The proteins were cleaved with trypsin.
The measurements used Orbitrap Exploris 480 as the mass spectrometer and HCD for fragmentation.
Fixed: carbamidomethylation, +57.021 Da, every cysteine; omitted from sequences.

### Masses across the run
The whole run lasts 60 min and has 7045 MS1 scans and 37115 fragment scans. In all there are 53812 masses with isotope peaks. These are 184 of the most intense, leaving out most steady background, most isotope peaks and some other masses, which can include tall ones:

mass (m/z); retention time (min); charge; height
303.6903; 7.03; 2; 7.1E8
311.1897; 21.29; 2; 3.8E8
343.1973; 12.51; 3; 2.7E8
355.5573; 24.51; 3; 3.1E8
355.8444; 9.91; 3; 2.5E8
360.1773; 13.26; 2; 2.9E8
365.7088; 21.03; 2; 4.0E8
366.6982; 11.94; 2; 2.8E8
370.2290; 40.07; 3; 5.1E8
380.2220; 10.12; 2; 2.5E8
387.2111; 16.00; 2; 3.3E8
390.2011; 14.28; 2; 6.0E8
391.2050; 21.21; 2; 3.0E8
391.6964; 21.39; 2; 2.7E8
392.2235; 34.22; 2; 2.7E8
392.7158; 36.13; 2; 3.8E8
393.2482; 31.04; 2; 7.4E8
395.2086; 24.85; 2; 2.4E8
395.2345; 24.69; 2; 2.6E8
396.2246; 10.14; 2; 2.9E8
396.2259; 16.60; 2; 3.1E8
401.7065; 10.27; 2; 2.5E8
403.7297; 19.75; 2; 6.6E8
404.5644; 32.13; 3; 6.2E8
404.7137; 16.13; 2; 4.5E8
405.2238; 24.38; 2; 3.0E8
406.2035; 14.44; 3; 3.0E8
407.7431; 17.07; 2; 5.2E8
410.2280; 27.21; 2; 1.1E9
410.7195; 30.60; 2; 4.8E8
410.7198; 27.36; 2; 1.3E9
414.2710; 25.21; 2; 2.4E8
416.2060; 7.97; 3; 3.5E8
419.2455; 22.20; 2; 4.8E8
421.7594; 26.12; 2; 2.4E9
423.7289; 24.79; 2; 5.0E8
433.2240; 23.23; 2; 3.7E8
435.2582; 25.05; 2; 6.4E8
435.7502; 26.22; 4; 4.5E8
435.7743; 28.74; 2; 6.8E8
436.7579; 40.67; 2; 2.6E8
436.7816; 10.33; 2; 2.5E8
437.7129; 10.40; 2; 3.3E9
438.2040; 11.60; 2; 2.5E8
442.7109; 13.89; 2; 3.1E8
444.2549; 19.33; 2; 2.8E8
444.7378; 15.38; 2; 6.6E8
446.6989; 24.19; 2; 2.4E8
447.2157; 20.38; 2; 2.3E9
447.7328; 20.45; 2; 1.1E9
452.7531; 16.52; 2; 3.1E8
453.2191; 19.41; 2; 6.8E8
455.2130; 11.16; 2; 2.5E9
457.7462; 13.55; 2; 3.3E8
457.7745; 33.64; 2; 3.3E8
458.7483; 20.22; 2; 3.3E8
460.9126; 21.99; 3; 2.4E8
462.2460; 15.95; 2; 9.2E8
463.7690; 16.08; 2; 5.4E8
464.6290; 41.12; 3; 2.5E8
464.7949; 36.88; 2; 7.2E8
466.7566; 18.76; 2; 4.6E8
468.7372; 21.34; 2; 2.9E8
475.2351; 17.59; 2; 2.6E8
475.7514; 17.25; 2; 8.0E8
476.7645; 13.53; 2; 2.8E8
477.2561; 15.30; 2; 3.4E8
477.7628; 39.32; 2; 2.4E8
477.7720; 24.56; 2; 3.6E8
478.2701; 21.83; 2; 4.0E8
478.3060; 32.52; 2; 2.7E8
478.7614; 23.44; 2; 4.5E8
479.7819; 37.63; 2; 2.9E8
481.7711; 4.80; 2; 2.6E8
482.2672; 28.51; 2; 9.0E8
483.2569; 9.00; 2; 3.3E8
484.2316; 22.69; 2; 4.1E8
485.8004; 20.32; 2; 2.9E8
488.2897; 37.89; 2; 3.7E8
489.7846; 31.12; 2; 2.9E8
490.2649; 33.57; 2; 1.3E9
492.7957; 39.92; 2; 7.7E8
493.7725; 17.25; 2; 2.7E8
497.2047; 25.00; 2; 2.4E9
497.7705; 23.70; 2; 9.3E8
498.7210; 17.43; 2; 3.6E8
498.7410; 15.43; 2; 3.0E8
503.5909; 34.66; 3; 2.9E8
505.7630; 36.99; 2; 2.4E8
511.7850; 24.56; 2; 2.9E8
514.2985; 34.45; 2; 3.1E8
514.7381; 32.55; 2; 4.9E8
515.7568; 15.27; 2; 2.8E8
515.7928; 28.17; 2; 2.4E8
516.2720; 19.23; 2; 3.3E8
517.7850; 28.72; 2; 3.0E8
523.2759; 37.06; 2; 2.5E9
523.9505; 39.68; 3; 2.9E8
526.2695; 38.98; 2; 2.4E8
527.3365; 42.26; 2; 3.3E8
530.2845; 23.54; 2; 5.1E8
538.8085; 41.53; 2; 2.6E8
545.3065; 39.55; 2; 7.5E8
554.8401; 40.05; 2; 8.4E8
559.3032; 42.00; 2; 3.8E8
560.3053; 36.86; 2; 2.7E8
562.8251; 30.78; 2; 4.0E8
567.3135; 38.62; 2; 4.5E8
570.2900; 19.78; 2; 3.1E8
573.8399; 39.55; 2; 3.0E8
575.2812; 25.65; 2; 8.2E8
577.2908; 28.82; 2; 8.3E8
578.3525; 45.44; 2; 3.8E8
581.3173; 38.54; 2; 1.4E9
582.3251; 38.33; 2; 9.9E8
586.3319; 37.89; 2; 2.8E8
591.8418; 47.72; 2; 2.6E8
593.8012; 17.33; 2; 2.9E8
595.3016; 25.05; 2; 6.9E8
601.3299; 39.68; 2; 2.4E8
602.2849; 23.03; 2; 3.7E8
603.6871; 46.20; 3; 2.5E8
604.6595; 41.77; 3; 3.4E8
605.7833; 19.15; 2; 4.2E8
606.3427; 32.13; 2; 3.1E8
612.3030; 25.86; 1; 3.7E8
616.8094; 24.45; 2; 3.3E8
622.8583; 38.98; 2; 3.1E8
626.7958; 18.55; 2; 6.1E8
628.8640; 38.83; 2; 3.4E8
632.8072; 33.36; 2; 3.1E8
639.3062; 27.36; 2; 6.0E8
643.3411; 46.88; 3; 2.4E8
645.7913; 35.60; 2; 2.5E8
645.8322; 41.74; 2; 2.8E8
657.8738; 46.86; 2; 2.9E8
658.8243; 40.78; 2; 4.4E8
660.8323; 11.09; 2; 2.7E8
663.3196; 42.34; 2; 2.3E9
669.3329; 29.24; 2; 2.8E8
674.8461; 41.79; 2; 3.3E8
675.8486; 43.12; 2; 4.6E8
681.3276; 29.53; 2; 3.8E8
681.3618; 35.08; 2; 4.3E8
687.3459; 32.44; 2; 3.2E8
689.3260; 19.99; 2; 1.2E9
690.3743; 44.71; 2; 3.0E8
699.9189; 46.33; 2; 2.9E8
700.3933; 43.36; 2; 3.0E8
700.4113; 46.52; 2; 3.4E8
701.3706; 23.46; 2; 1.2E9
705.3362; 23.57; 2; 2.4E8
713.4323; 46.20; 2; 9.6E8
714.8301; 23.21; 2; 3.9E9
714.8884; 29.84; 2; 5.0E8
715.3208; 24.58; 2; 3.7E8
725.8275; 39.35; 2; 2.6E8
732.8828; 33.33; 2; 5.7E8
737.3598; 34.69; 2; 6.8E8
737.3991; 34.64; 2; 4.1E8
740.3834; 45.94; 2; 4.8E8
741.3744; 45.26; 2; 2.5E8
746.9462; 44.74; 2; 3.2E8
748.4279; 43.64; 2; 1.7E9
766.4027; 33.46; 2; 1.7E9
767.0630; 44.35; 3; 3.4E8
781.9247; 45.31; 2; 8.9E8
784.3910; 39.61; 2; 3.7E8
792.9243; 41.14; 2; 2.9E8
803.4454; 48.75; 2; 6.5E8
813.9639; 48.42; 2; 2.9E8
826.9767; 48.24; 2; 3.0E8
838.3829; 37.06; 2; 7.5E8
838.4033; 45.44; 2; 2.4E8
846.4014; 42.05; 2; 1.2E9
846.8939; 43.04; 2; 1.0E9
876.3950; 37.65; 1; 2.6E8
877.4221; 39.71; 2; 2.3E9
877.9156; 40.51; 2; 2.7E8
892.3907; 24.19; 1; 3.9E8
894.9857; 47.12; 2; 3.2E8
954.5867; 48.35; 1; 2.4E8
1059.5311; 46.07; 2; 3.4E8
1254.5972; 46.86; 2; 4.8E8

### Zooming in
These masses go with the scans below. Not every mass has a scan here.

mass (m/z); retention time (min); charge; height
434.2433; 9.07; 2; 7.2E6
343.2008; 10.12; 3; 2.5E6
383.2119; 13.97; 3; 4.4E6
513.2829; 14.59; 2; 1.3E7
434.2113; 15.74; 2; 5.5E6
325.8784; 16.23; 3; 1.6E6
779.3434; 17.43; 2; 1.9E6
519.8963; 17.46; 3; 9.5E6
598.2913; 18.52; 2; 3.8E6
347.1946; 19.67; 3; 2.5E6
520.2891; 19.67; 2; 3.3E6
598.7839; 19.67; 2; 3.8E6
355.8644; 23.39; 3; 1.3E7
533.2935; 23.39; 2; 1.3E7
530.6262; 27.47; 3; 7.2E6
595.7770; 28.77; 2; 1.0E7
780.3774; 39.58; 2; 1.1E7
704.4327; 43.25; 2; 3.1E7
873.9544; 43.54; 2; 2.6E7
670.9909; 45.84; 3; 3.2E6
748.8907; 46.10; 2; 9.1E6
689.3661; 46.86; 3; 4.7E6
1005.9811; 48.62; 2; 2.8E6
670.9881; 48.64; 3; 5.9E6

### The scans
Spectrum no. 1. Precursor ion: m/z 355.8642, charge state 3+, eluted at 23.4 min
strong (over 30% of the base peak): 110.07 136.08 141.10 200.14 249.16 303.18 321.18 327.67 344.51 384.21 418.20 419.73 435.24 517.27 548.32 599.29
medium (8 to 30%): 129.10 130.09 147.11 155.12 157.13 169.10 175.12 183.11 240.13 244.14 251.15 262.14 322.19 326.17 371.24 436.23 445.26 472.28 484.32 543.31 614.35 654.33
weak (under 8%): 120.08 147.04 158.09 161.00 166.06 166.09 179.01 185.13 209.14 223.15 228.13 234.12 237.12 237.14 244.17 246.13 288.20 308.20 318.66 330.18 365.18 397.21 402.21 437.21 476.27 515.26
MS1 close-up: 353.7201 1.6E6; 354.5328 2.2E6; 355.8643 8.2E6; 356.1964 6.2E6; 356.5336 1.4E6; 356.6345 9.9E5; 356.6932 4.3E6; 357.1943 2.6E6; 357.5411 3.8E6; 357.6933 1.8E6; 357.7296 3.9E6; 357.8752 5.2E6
Identified fragments: {"175.12": "y1", "303.18": "y3", "418.20": "y4", "517.27": "y5", "654.33": "y6", "327.67": "y6^2", "384.21": "y7^2", "419.73": "y8^2", "476.27": "y9^2", "228.13": "b2", "158.09": "y1-NH3", "318.66": "y6-H2O^2", "200.14": "a2", "322.19": "internal-ALH", "110.07": "H immonium"}
Best hit: NLALHVDGAR
Certainty: very strong, 99%
Other possibilities: nothing close

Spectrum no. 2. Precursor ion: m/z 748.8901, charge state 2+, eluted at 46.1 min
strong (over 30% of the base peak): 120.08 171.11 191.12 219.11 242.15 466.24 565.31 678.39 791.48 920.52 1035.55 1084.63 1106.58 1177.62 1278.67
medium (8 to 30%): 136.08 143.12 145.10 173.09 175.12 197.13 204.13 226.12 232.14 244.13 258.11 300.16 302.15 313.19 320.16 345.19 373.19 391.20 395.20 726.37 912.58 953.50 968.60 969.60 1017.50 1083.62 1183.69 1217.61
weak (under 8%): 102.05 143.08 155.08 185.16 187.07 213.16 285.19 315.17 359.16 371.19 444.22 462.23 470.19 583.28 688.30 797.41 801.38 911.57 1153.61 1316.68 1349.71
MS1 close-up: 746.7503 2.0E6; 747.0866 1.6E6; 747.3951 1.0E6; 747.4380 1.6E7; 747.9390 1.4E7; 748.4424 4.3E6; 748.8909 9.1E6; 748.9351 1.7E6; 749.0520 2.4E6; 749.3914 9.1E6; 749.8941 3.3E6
Identified fragments: {"175.12": "y1", "232.14": "y2", "395.20": "y3", "466.24": "y4", "565.31": "y5", "678.39": "y6", "791.48": "y7", "920.52": "y8", "1035.55": "y9", "1106.58": "y10", "1177.62": "y11", "1278.67": "y12", "1349.71": "y13", "219.11": "b2", "320.16": "b3", "391.20": "b4", "462.23": "b5", "302.15": "b3-H2O", "373.19": "b4-H2O", "444.22": "b5-H2O", "688.30": "b7-H2O", "801.38": "b8-H2O", "191.12": "a2", "143.08": "internal-AA", "143.12": "internal-VA-CO", "145.10": "internal-AT-CO", "155.08": "internal-AT-H2O", "171.11": "internal-VA", "173.09": "internal-AT", "185.16": "internal-LV-CO", "187.07": "internal-AD", "213.16": "internal-LV", "226.12": "internal-ATA-H2O", "244.13": "internal-ATA", "258.11": "internal-AAD", "315.17": "internal-ATAA", "359.16": "internal-TAAD", "102.05": "E immonium", "120.08": "F immonium", "136.08": "Y immonium"}
Best hit: FATAADELLVAYGR
Certainty: very strong, 99%
Other possibilities: nothing close

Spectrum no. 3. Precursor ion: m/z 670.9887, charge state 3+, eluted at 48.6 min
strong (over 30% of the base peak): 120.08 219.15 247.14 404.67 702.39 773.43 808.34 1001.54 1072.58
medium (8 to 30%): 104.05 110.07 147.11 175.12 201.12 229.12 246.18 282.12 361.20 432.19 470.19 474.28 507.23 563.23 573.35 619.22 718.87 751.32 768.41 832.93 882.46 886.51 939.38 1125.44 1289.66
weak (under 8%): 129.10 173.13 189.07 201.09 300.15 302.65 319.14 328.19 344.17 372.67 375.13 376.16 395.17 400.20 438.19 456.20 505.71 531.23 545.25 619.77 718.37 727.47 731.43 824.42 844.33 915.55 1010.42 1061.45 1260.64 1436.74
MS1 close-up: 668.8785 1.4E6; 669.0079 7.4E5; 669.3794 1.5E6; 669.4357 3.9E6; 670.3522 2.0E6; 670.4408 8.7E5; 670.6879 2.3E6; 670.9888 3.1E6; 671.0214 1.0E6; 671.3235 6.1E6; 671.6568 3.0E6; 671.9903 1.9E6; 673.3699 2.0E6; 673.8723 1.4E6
Identified fragments: {"175.12": "y1", "361.20": "y2", "474.28": "y3", "573.35": "y4", "702.39": "y5", "773.43": "y6", "886.51": "y7", "1001.54": "y8", "1072.58": "y9", "1260.64": "y11", "282.12": "b3", "507.23": "b6", "302.65": "b7^2", "751.32": "b8", "376.16": "b8^2", "808.34": "b9", "404.67": "b9^2", "939.38": "b10", "470.19": "b10^2", "1010.42": "b11", "505.71": "b11^2", "1125.44": "b12", "563.23": "b12^2", "619.77": "b13^2", "344.17": "y2-NH3", "1061.45": "b12-CH4SO", "189.07": "internal-GM", "201.09": "internal-AE", "201.12": "internal-DI-CO", "229.12": "internal-DI", "300.15": "internal-ADI", "375.13": "internal-GMAD", "619.22": "internal-PM(ox)GMAD", "104.05": "M immonium", "110.07": "H immonium"}
Best hit: SGHPGAPM(ox)GMADIAEVLWR
Certainty: very strong, 99%
Other possibilities: nothing close

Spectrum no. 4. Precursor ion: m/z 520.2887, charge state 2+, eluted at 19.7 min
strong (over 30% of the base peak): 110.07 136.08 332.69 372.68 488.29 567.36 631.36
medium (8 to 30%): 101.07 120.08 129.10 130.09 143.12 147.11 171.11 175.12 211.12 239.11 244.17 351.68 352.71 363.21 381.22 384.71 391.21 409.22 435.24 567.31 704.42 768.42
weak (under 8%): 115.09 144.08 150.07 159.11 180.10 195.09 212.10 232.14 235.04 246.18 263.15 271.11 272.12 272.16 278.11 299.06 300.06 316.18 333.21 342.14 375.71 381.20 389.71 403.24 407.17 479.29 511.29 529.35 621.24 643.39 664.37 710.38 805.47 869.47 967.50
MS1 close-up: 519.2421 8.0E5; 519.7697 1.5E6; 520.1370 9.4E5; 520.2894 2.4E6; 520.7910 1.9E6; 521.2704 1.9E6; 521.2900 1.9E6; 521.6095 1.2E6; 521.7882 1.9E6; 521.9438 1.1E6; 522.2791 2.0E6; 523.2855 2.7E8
Identified fragments: {"175.12": "y1", "435.24": "y3", "631.36": "y5", "316.18": "y5^2", "768.42": "y6", "384.71": "y6^2", "869.47": "y7", "171.11": "b2", "272.16": "b3", "409.22": "b4", "567.36": "y5-CH4SO", "704.42": "y6-CH4SO", "352.71": "y6-CH4SO^2", "805.47": "y7-CH4SO", "391.21": "b4-H2O", "143.12": "a2", "244.17": "a3", "381.22": "a4", "488.29": "prec-CH4SO^2", "511.29": "prec-H2O^2", "110.07": "H immonium"}
Best hit: GLTHPVLM(ox)R
Certainty: very strong, 99%
Other possibilities: nothing close

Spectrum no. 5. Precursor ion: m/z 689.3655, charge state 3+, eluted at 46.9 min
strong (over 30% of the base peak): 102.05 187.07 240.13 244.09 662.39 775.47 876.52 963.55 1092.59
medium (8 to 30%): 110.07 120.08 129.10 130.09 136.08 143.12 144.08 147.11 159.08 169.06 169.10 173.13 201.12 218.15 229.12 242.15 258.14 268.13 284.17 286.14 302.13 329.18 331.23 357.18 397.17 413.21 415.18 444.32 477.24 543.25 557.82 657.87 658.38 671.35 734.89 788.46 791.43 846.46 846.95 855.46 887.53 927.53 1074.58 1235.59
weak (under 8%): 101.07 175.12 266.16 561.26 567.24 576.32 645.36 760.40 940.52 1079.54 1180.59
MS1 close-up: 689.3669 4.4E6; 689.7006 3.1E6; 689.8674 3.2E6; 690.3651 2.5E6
Identified fragments: {"175.12": "y1", "477.24": "y5", "788.46": "y8", "887.53": "y9", "734.89": "y14^2", "791.43": "y15^2", "855.46": "y16^2", "940.52": "y18^2", "187.07": "b2", "244.09": "b3", "357.18": "b4", "846.46": "y16-H2O^2", "846.95": "y16-NH3^2", "169.06": "b2-H2O", "159.08": "a2", "329.18": "a4", "242.15": "internal-AGI", "101.07": "Q immonium", "102.05": "E immonium", "110.07": "H immonium"}
Best hit: DAGIQLSEIDHVVLVGGSTR
Certainty: very strong, 99%
Other possibilities: nothing close

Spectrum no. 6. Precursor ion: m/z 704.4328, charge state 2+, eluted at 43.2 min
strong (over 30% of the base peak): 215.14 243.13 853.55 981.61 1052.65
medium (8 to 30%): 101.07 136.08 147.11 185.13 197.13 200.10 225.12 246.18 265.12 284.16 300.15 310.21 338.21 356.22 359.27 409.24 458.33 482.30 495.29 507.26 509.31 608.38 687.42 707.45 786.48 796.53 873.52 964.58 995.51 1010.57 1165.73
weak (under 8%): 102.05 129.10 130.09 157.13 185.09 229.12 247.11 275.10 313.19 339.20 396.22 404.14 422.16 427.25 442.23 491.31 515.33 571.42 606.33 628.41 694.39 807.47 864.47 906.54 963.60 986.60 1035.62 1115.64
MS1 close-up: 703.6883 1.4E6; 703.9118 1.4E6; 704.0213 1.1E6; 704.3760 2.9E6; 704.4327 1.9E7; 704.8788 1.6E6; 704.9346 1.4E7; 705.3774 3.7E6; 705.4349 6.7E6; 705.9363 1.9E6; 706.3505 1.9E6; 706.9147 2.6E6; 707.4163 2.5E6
Identified fragments: {"147.11": "y1", "246.18": "y2", "359.27": "y3", "458.33": "y4", "571.42": "y5", "796.53": "y7", "853.55": "y8", "981.61": "y9", "491.31": "y9^2", "1052.65": "y10", "1165.73": "y11", "243.13": "b2", "356.22": "b3", "427.25": "b4", "129.10": "y1-H2O", "130.09": "y1-NH3", "964.58": "y9-NH3", "1035.62": "y10-NH3", "225.12": "b2-H2O", "338.21": "b3-H2O", "409.24": "b4-H2O", "102.05": "a1", "215.14": "a2", "157.13": "internal-IA-CO", "185.13": "internal-IA", "200.10": "internal-AQ", "313.19": "internal-IAQ", "339.20": "internal-PQI", "396.22": "internal-GPQI", "101.07": "Q immonium"}
Best hit: ELIAQGPQIVLVK
Certainty: very strong, 99%
Other possibilities: nothing close

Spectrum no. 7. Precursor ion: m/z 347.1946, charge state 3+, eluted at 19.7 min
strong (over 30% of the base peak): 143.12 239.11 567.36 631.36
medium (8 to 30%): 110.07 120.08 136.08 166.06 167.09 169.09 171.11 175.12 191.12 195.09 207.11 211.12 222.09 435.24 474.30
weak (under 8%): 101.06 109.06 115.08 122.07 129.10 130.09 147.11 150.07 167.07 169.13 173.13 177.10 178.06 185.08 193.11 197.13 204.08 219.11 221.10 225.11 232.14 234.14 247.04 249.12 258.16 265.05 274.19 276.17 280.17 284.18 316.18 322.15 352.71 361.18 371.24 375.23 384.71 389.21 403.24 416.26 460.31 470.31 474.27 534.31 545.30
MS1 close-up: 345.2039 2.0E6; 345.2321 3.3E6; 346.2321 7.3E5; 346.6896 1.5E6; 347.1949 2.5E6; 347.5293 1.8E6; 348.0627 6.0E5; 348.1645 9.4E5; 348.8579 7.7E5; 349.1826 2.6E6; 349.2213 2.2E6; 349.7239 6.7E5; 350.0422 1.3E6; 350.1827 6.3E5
Same neutral mass as scan 4, at another charge and at about the same time. Shared peaks include that scan's b2, y1, y3, y5, y5^2 and y6^2.
Identified fragments: {"175.12": "y1", "322.15": "y2", "435.24": "y3", "534.31": "y4", "631.36": "y5", "316.18": "y5^2", "384.71": "y6^2", "171.11": "b2", "258.16": "y2-CH4SO", "371.24": "y3-CH4SO", "470.31": "y4-CH4SO", "567.36": "y5-CH4SO", "284.18": "y5-CH4SO^2", "352.71": "y6-CH4SO^2", "143.12": "a2", "110.07": "H immonium"}
Best hit: GLTHPVLM(ox)R
Certainty: very strong, 99%
Other possibilities: nothing close

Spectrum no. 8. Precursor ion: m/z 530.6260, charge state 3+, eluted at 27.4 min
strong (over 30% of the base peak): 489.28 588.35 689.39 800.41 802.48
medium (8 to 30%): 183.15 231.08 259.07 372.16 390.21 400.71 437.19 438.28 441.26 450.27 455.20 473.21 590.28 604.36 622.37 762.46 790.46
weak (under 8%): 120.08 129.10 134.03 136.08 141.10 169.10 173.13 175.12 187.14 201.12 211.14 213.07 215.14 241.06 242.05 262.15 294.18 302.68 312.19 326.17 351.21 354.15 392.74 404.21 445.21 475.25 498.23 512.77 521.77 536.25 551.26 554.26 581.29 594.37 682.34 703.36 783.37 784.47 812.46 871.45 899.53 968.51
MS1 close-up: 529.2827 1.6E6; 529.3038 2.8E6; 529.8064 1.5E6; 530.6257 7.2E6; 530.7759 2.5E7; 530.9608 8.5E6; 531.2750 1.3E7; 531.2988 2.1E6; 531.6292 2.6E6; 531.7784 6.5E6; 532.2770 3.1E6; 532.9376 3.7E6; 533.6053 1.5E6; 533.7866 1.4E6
Identified fragments: {"404.21": "y4", "475.25": "y5", "590.28": "y6", "703.36": "y7", "800.41": "y8", "400.71": "y8^2", "871.45": "y9", "968.51": "y10", "438.28": "b4", "622.37": "b6", "790.46": "b8", "129.10": "y1-H2O", "175.12": "b3-H2O^2", "604.36": "b6-H2O", "302.68": "b6-H2O^2", "351.21": "b7-H2O^2", "594.37": "a6", "762.46": "a8", "326.17": "internal-PLD"}
Best hit: RPLAPSPAPLDAAGEK
Certainty: very strong, 99%
Other possibilities: nothing close

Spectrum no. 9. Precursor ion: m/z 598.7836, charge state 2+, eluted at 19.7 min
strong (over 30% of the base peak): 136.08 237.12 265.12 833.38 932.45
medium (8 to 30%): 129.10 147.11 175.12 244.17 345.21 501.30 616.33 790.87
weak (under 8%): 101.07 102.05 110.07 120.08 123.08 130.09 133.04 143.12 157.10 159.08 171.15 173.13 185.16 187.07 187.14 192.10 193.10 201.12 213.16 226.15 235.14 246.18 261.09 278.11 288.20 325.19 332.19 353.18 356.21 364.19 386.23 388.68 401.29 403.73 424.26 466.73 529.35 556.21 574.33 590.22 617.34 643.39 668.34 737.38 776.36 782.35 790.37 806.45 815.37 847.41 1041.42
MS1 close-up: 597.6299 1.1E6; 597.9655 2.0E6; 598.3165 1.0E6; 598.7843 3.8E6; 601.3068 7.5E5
Identified fragments: {"147.11": "y1", "244.17": "y2", "345.21": "y3", "501.30": "y5", "616.33": "y6", "776.36": "y7", "388.68": "y7^2", "833.38": "y8", "932.45": "y9", "466.73": "y9^2", "265.12": "b2", "364.19": "b3", "129.10": "y1-H2O", "130.09": "y1-NH3", "226.15": "y2-H2O", "815.37": "y8-H2O", "237.12": "a2", "157.10": "internal-VG", "173.13": "internal-VT-CO", "201.12": "internal-VT", "133.04": "C(cam) immonium", "136.08": "Y immonium"}
Best hit: TYVGCN(deam)GVTPK
Certainty: very strong, 99%
Other possibilities: nothing close

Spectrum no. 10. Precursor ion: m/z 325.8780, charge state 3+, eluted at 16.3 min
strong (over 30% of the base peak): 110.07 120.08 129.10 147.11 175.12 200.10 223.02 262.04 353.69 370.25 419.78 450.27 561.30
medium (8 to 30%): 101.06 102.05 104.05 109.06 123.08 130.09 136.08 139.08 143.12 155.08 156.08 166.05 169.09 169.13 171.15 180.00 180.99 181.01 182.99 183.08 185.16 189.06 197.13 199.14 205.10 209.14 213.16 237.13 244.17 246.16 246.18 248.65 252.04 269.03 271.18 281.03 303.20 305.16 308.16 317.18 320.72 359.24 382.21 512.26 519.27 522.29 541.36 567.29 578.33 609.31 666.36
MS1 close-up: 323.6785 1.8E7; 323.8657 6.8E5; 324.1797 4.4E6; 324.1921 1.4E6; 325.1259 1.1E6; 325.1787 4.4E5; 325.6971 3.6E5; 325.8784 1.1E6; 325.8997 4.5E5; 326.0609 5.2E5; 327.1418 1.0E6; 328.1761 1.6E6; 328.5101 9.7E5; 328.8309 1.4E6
Identified fragments: {"175.12": "y1", "541.36": "y4", "271.18": "y4^2", "320.72": "y5^2", "370.25": "y6^2", "419.78": "y7^2", "237.13": "b2", "209.14": "a2", "110.07": "H immonium"}
Best hit: HVVVPLRR
Certainty: very strong, 99%
Other possibilities: nothing close

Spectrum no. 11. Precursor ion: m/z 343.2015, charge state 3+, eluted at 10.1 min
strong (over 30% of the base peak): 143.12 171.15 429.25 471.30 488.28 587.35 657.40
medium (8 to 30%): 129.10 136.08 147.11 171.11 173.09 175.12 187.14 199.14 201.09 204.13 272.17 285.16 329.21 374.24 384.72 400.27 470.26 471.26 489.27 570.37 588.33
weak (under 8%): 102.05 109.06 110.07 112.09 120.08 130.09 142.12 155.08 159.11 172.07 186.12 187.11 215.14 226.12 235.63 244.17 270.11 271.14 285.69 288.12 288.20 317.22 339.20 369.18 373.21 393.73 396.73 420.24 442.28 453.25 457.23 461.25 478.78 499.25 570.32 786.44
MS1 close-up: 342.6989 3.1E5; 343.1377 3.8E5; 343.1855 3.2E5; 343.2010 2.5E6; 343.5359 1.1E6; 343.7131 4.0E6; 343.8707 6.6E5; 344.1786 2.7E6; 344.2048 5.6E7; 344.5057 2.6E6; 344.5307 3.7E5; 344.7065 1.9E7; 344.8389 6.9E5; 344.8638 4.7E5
Identified fragments: {"175.12": "y1", "587.35": "y5", "786.44": "y8", "393.73": "y8^2", "429.25": "y9^2", "478.78": "y10^2", "171.11": "b2", "570.32": "y5-NH3", "384.72": "y8-H2O^2", "420.24": "y9-H2O^2", "143.12": "a2", "271.14": "internal-AAAG", "102.05": "E immonium", "112.09": "R-NH3 immonium"}
Best hit: AVAAAGAELVR
Certainty: very weak, 30%
Other possibilities: GRGRGRPSGK [very weak, 15%]
The fragments do not clearly separate these candidates.

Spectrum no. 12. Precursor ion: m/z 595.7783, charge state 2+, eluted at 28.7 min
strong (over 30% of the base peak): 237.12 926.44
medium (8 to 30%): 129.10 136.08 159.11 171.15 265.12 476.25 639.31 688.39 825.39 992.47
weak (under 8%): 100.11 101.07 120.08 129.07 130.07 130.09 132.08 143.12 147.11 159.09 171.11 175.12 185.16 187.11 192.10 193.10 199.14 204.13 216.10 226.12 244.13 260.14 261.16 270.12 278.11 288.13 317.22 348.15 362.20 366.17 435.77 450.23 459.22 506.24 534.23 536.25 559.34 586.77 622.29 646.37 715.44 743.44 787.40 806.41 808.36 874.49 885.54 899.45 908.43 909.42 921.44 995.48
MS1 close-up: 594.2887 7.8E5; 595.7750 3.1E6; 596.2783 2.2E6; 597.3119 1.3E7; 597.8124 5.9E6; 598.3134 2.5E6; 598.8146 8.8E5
Identified fragments: {"147.11": "y1", "261.16": "y2", "362.20": "y3", "476.25": "y4", "639.31": "y5", "825.39": "y6", "926.44": "y7", "265.12": "b2", "366.17": "b3", "129.10": "y1-H2O", "130.09": "y1-NH3", "244.13": "y2-NH3", "459.22": "y4-NH3", "622.29": "y5-NH3", "808.36": "y6-NH3", "908.43": "y7-H2O", "536.25": "y8-H2O^2", "348.15": "b3-H2O", "534.23": "b4-H2O", "237.12": "a2", "586.77": "prec-H2O^2", "216.10": "internal-NT", "260.14": "internal-TW-CO", "270.12": "internal-TW-H2O", "278.11": "internal-YN", "288.13": "internal-TW", "136.08": "Y immonium", "159.09": "W immonium"}
Best hit: TYTWYNTNK
Certainty: very strong, 99%
Other possibilities: nothing close

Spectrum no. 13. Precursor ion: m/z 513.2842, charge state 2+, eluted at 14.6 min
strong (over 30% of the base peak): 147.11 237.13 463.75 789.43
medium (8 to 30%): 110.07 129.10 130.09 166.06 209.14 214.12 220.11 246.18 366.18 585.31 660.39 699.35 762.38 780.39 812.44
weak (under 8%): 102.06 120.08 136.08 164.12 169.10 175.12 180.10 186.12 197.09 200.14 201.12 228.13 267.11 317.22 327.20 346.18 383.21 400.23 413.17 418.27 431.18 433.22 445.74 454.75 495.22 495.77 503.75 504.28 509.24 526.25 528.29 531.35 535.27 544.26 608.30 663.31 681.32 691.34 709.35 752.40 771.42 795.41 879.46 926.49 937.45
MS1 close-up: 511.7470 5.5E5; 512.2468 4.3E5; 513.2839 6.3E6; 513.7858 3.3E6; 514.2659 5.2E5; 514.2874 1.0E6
Identified fragments: {"147.11": "y1", "246.18": "y2", "317.22": "y3", "418.27": "y4", "531.35": "y5", "660.39": "y6", "789.43": "y7", "926.49": "y8", "463.75": "y8^2", "237.13": "b2", "366.18": "b3", "495.22": "b4", "608.30": "b5", "709.35": "b6", "780.39": "b7", "879.46": "b8", "129.10": "y1-H2O", "130.09": "y1-NH3", "201.12": "y4-NH3^2", "771.42": "y7-H2O", "454.75": "y8-H2O^2", "691.34": "b6-H2O", "346.18": "b6-H2O^2", "762.38": "b7-H2O", "209.14": "a2", "752.40": "a7", "504.28": "prec-H2O^2", "267.11": "internal-HE", "509.24": "internal-HEEI", "102.06": "E immonium", "110.07": "H immonium"}
Best hit: VHEEITAVK
Certainty: very strong, 99%
Other possibilities: nothing close
Apparently also in the isolation window: VNINGGAPQR/2 at m/z 513.28, with y1 175.12, b2 214.12, b3 327.20, y3 400.23, y5 528.29, y6 585.31, y7 699.35, y8 812.44

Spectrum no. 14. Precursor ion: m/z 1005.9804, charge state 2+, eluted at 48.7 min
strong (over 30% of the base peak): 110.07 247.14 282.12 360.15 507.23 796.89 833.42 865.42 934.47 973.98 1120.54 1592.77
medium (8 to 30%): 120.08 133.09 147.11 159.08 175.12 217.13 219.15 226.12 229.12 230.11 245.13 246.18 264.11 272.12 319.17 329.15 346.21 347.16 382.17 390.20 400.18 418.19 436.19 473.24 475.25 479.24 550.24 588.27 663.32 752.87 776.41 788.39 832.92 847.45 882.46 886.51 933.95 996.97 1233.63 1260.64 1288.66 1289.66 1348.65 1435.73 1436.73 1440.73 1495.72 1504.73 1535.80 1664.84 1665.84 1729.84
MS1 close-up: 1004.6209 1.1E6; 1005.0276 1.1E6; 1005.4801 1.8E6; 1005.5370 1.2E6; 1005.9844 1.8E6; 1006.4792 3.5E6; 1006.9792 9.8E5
The same neutral mass as scan 3, at another charge and at about the same time. The peaks in common include that scan's b3, b6, y1, y7 and y11.
Identified fragments: {"175.12": "y1", "886.51": "y7", "1260.64": "y11", "1504.73": "y13", "752.87": "y13^2", "788.39": "y14^2", "1729.84": "y16", "865.42": "y16^2", "933.95": "y17^2", "282.12": "b3", "436.19": "b5", "507.23": "b6", "1440.73": "y13-CH4SO", "1665.84": "y16-CH4SO", "833.42": "y16-CH4SO^2", "264.11": "b3-H2O", "479.24": "a6", "973.98": "prec-CH4SO^2", "996.97": "prec-H2O^2", "226.12": "internal-PGA", "110.07": "H immonium"}
Best hit: SGHPGAPM(ox)GMADIAEVLWR
Certainty: strong, 85%
Other possibilities: SGHPGAPMGM(ox)ADIAEVLWR [very weak, 5%]
The site of the modification is ambiguous.
Apparently also in the isolation window: VFVEVFDEEALKLEDVK/2 at m/z 1005.03, with y1 147.11, y2 246.18, b2 247.14, b3 346.21, b4 475.25, y11 1288.66, y12 1435.73

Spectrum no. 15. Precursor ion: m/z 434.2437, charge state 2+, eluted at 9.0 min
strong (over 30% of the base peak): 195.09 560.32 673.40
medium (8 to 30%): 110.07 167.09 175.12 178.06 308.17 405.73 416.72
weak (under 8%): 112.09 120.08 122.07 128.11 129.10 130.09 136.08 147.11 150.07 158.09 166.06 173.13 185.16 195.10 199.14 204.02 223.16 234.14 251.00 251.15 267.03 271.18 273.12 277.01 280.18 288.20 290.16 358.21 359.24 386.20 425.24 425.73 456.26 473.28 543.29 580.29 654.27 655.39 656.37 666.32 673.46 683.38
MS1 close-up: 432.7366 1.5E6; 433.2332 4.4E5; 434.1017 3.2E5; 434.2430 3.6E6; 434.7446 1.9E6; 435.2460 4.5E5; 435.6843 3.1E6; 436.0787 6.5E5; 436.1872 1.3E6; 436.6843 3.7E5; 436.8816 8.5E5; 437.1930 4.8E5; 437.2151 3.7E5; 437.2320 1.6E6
Identified fragments: {"175.12": "y1", "288.20": "y2", "359.24": "y3", "473.28": "y4", "560.32": "y5", "673.40": "y6", "405.73": "y7^2", "195.09": "b2", "308.17": "b3", "580.29": "b6", "158.09": "y1-NH3", "271.18": "y2-NH3", "456.26": "y4-NH3", "543.29": "y5-NH3", "655.39": "y6-H2O", "656.37": "y6-NH3", "290.16": "b3-H2O", "167.09": "a2", "280.18": "a3", "425.24": "prec-H2O^2", "425.73": "prec-NH3^2", "223.16": "internal-HI-CO", "251.15": "internal-HI", "273.12": "internal-SNA", "386.20": "internal-ISNA", "110.07": "H immonium", "112.09": "R-NH3 immonium"}
Best hit: GHISNAIR
Certainty: very strong, 99%
Other possibilities: nothing close

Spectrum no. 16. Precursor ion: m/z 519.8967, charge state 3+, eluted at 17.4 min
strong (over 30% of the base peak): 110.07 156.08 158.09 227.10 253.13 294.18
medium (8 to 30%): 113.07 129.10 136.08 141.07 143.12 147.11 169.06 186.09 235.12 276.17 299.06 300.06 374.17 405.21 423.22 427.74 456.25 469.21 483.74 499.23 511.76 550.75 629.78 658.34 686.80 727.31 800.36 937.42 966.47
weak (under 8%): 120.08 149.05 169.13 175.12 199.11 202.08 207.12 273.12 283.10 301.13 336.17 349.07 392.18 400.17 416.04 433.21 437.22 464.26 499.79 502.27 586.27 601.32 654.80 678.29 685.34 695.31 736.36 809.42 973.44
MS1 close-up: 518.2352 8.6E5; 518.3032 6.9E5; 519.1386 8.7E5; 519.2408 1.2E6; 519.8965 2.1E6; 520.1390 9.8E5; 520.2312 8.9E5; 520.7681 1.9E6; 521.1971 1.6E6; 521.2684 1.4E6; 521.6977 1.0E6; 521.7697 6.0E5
Identified fragments: {"156.08": "y1", "253.13": "y2", "400.17": "y3", "499.23": "y4", "800.36": "y7", "937.42": "y8", "469.21": "y8^2", "550.75": "y9^2", "586.27": "y10^2", "629.78": "y11^2", "686.80": "y12^2", "186.09": "b2", "235.12": "y2-H2O", "336.17": "y3-CH4SO", "736.36": "y7-CH4SO", "437.22": "y8-CH4SO^2", "654.80": "y12-CH4SO^2", "678.29": "y12-NH3^2", "169.06": "b2-NH3", "283.10": "b3-NH3", "158.09": "a2", "273.12": "internal-ANS", "433.21": "internal-SVVM(ox)", "110.07": "H immonium", "136.08": "Y immonium"}
Best hit: NANSAYHDSVVM(ox)PH
Certainty: very strong, 99%
Other possibilities: nothing close

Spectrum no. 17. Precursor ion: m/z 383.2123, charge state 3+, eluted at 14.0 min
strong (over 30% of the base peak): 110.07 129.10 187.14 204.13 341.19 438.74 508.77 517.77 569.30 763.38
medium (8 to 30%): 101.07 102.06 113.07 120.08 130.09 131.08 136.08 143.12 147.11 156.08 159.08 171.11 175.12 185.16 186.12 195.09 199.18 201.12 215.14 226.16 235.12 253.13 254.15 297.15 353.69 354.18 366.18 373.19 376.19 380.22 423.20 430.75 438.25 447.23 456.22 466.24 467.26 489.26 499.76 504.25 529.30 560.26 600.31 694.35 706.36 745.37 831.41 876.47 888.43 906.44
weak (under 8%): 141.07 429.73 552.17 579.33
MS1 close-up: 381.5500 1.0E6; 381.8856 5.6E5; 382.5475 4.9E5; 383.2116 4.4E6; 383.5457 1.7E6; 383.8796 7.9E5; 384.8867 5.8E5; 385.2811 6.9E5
Identified fragments: {"147.11": "y1", "204.13": "y2", "341.19": "y3", "456.22": "y4", "569.30": "y5", "706.36": "y6", "353.69": "y6^2", "763.38": "y7", "876.47": "y8", "438.74": "y8^2", "489.26": "y9^2", "517.77": "y10^2", "171.11": "b2", "579.33": "b6", "129.10": "y1-H2O", "130.09": "y1-NH3", "186.12": "y2-H2O", "745.37": "y7-H2O", "373.19": "y7-H2O^2", "429.73": "y8-H2O^2", "508.77": "y10-H2O^2", "254.15": "b3-H2O", "143.12": "a2", "131.08": "internal-GT-CO", "141.07": "internal-GT-H2O", "159.08": "internal-GT", "187.14": "internal-TI-CO", "195.09": "internal-GH", "215.14": "internal-TI", "366.18": "internal-HID", "423.20": "internal-GHID", "110.07": "H immonium"}
Best hit: IGTIGHIDHGK
Certainty: very strong, 99%
Other possibilities: nothing close

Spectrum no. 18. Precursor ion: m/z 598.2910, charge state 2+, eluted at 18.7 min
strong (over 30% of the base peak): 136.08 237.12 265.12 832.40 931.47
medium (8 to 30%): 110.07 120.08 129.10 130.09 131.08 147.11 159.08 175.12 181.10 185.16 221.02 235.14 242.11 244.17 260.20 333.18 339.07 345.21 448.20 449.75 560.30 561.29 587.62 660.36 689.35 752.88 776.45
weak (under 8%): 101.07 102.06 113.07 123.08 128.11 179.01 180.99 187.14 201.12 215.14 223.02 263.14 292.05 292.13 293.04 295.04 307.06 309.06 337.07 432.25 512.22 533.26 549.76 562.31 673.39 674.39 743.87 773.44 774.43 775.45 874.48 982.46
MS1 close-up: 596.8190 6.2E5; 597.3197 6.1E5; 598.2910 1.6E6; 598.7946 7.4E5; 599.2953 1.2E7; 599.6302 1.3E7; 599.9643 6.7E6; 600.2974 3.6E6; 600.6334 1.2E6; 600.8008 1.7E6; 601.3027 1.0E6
Compared with scan 9, the neutral mass is about 0.99 Da lighter. Recurring here: that scan's b2, y1, y2 and y3. Shifted by that mass: scan 9's y8 to 832.40, y9 to 931.47.
Identified fragments: {"147.11": "y1", "244.17": "y2", "345.21": "y3", "832.40": "y8", "931.47": "y9", "265.12": "b2", "129.10": "y1-H2O", "130.09": "y1-NH3", "237.12": "a2", "201.12": "internal-VT", "235.14": "internal-YV-CO", "263.14": "internal-YV", "136.08": "Y immonium"}
Best hit: TYVGCNGVTPK
Certainty: strong, 85%
Other possibilities: nothing close

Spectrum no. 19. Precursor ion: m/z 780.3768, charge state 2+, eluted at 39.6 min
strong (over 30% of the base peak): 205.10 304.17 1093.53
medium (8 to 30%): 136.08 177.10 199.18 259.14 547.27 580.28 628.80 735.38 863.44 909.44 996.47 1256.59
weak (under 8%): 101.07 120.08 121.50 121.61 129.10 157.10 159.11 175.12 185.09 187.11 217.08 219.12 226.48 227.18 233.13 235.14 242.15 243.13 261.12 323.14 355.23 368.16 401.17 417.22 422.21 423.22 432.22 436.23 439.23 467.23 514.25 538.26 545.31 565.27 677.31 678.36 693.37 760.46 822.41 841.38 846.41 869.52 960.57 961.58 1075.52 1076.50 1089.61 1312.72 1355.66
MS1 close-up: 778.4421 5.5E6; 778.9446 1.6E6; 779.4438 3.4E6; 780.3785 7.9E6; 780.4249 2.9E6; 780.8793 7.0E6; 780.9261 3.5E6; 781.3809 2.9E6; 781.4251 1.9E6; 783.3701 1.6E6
Identified fragments: {"175.12": "y1", "417.22": "y4", "580.28": "y5", "693.37": "y6", "822.41": "y7", "909.44": "y8", "996.47": "y9", "1093.53": "y10", "547.27": "y10^2", "1256.59": "y11", "628.80": "y11^2", "1355.66": "y12", "205.10": "b2", "304.17": "b3", "467.23": "b4", "1075.52": "y10-H2O", "1076.50": "y10-NH3", "538.26": "y10-H2O^2", "177.10": "a2", "439.23": "a4", "157.10": "internal-PS-CO", "185.09": "internal-PS", "217.08": "internal-SE", "233.13": "internal-YP-CO", "243.13": "internal-EI", "261.12": "internal-YP", "401.17": "internal-PSSE", "514.25": "internal-PSSEI", "677.31": "internal-PSSEIY", "101.07": "Q immonium", "120.08": "F immonium", "136.08": "Y immonium"}
Best hit: GFVYPSSEIYGGQR
Certainty: very strong, 99%
Other possibilities: nothing close

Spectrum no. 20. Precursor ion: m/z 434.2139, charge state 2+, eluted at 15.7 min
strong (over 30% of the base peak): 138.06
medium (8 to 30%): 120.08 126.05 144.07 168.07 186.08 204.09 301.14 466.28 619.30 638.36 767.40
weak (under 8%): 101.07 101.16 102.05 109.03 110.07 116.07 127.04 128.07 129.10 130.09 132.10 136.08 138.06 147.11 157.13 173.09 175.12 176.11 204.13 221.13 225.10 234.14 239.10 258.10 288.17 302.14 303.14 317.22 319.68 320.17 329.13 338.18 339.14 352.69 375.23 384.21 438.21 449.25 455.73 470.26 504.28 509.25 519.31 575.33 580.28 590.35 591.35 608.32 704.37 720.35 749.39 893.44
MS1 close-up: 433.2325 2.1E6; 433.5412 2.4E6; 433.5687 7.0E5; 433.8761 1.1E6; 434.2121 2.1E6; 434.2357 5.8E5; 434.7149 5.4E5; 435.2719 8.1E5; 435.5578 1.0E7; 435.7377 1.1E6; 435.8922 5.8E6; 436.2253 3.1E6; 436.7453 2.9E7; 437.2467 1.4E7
Identified fragments: {"175.12": "y1", "375.23": "y3", "504.28": "y4", "619.30": "y5", "720.35": "y6", "221.13": "a2", "102.05": "E immonium", "120.08": "F immonium"}
Best hit: FTDEVTR
Certainty: strong, 85%
Other possibilities: nothing close
Apparently also in the isolation window: SHNVAAQATTLGK/3 at m/z 433.23, with y1 147.11, y2 204.13, b2 225.10, y3 317.22, b3 339.14, b4 438.21, b5 509.25, y5 519.31, b6 580.28, y6 590.35

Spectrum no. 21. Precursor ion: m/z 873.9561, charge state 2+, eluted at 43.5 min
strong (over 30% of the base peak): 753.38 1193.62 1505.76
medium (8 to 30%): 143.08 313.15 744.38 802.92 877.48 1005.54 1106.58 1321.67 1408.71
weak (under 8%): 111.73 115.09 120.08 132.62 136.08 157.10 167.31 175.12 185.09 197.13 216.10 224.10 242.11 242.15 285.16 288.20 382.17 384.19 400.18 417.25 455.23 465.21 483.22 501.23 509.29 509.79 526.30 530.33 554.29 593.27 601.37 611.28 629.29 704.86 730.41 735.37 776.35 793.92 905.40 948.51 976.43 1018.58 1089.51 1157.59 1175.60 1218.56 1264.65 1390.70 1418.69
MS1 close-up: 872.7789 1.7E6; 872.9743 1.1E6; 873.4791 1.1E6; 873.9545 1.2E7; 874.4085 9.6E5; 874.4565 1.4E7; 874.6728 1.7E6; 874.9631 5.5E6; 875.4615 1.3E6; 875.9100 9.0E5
Identified fragments: {"175.12": "y1", "288.20": "y2", "417.25": "y3", "530.33": "y4", "601.37": "y5", "730.41": "y6", "877.48": "y7", "948.51": "y8", "1005.54": "y9", "1106.58": "y10", "1193.62": "y11", "1264.65": "y12", "1321.67": "y13", "1408.71": "y14", "704.86": "y14^2", "1505.76": "y15", "753.38": "y15^2", "802.92": "y16^2", "143.08": "b2", "242.15": "b3", "554.29": "b7", "1175.60": "y11-H2O", "1390.70": "y14-H2O", "744.38": "y15-H2O^2", "793.92": "y16-H2O^2", "115.09": "a2", "526.30": "a7", "157.10": "internal-PS-CO", "185.09": "internal-PS", "197.13": "internal-VP", "216.10": "internal-SGA", "224.10": "internal-PSG-H2O", "242.11": "internal-PSG", "313.15": "internal-PSGA", "400.18": "internal-PSGAS", "501.23": "internal-PSGAST", "120.08": "F immonium"}
Best hit: AAVPSGASTGAFEAIELR
Certainty: moderate, 65%
Other possibilities: AAVPSGASTGAFEALELR [very weak, 30%]
I/L variants: identical fragment masses.

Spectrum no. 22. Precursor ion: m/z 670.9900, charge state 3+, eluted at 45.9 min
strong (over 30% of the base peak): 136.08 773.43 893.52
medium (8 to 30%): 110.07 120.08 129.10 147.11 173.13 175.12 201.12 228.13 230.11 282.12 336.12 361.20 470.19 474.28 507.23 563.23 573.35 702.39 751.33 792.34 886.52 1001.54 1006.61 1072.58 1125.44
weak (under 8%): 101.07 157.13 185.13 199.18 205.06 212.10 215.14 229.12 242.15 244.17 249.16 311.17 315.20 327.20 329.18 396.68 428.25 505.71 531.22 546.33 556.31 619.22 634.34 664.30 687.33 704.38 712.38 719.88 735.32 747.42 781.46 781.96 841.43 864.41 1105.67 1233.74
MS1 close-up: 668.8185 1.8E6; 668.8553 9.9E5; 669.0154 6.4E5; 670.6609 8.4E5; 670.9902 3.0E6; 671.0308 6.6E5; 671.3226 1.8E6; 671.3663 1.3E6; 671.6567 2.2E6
Same neutral mass as scan 14, in a different charge state, but 3 min earlier. A modification may sit on another residue here, which would move the fragments between the two sites. The peaks in common include that scan's b3, b6, y1 and y7.
Identified fragments: {"175.12": "y1", "361.20": "y2", "474.28": "y3", "573.35": "y4", "702.39": "y5", "773.43": "y6", "886.52": "y7", "1001.54": "y8", "1072.58": "y9", "282.12": "b3", "507.23": "b6", "735.32": "b8", "792.34": "b9", "396.68": "b9^2", "470.19": "b10^2", "505.71": "b11^2", "1125.44": "b12", "563.23": "b12^2", "619.22": "internal-PMGM(ox)AD", "110.07": "H immonium"}
Best hit: SGHPGAPMGM(ox)ADIAEVLWR
Certainty: very strong, 99%
Other possibilities: nothing close

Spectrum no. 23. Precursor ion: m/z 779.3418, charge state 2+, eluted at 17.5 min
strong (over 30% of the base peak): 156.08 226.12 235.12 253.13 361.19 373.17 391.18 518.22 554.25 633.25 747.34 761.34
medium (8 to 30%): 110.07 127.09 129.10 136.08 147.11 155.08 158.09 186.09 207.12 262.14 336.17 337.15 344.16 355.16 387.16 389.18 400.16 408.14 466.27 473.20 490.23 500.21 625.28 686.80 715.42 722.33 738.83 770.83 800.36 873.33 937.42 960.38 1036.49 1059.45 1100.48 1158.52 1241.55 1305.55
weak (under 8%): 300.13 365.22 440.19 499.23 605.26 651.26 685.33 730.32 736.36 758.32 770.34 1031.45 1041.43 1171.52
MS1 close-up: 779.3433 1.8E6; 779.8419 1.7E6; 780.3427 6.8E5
Same neutral mass as scan 16, at another charge and at about the same time. The peaks in common include scan 16's b2, y1, y2, y3, y4, y7, y8 and y12^2.
Identified fragments: {"156.08": "y1", "253.13": "y2", "400.16": "y3", "499.23": "y4", "685.33": "y6", "800.36": "y7", "937.42": "y8", "1100.48": "y9", "1171.52": "y10", "686.80": "y12^2", "186.09": "b2", "300.13": "b3", "387.16": "b4", "758.32": "b7", "960.38": "b9", "1059.45": "b10", "1158.52": "b11", "1305.55": "b12", "235.12": "y2-H2O", "336.17": "y3-CH4SO", "736.36": "y7-CH4SO", "1036.49": "y9-CH4SO", "440.19": "b5-H2O", "1041.43": "b10-H2O", "1241.55": "b12-CH4SO", "158.09": "a2", "730.32": "a7", "1031.45": "a10", "747.34": "prec-CH4SO^2", "770.34": "prec-H2O^2", "770.83": "prec-NH3^2", "110.07": "H immonium", "136.08": "Y immonium"}
Best hit: NANSAYHDSVVM(ox)PH
Certainty: very strong, 99%
Other possibilities: nothing close

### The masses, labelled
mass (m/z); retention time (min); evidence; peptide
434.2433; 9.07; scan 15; GHISNAIR
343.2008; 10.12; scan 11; AVAAAGAELVR (only a guess)
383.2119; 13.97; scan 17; IGTIGHIDHGK
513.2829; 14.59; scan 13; VHEEITAVK
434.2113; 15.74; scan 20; FTDEVTR
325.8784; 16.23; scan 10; HVVVPLRR
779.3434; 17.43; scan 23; NANSAYHDSVVM(ox)PH
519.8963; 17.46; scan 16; NANSAYHDSVVM(ox)PH
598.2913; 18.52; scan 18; TYVGCNGVTPK
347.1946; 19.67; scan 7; GLTHPVLM(ox)R
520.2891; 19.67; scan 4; GLTHPVLM(ox)R
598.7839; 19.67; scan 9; TYVGCN(deam)GVTPK
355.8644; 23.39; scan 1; NLALHVDGAR
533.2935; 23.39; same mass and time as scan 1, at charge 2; NLALHVDGAR
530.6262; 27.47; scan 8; RPLAPSPAPLDAAGEK
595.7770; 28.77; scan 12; TYTWYNTNK
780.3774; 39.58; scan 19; GFVYPSSEIYGGQR
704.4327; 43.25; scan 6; ELIAQGPQIVLVK
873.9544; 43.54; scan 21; AAVPSGASTGAFEAIELR (I or L uncertain)
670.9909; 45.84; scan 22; SGHPGAPMGM(ox)ADIAEVLWR
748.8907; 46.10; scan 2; FATAADELLVAYGR
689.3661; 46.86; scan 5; DAGIQLSEIDHVVLVGGSTR
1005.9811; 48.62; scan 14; SGHPGAPM(ox)GMADIAEVLWR (site uncertain)
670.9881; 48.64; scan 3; SGHPGAPM(ox)GMADIAEVLWR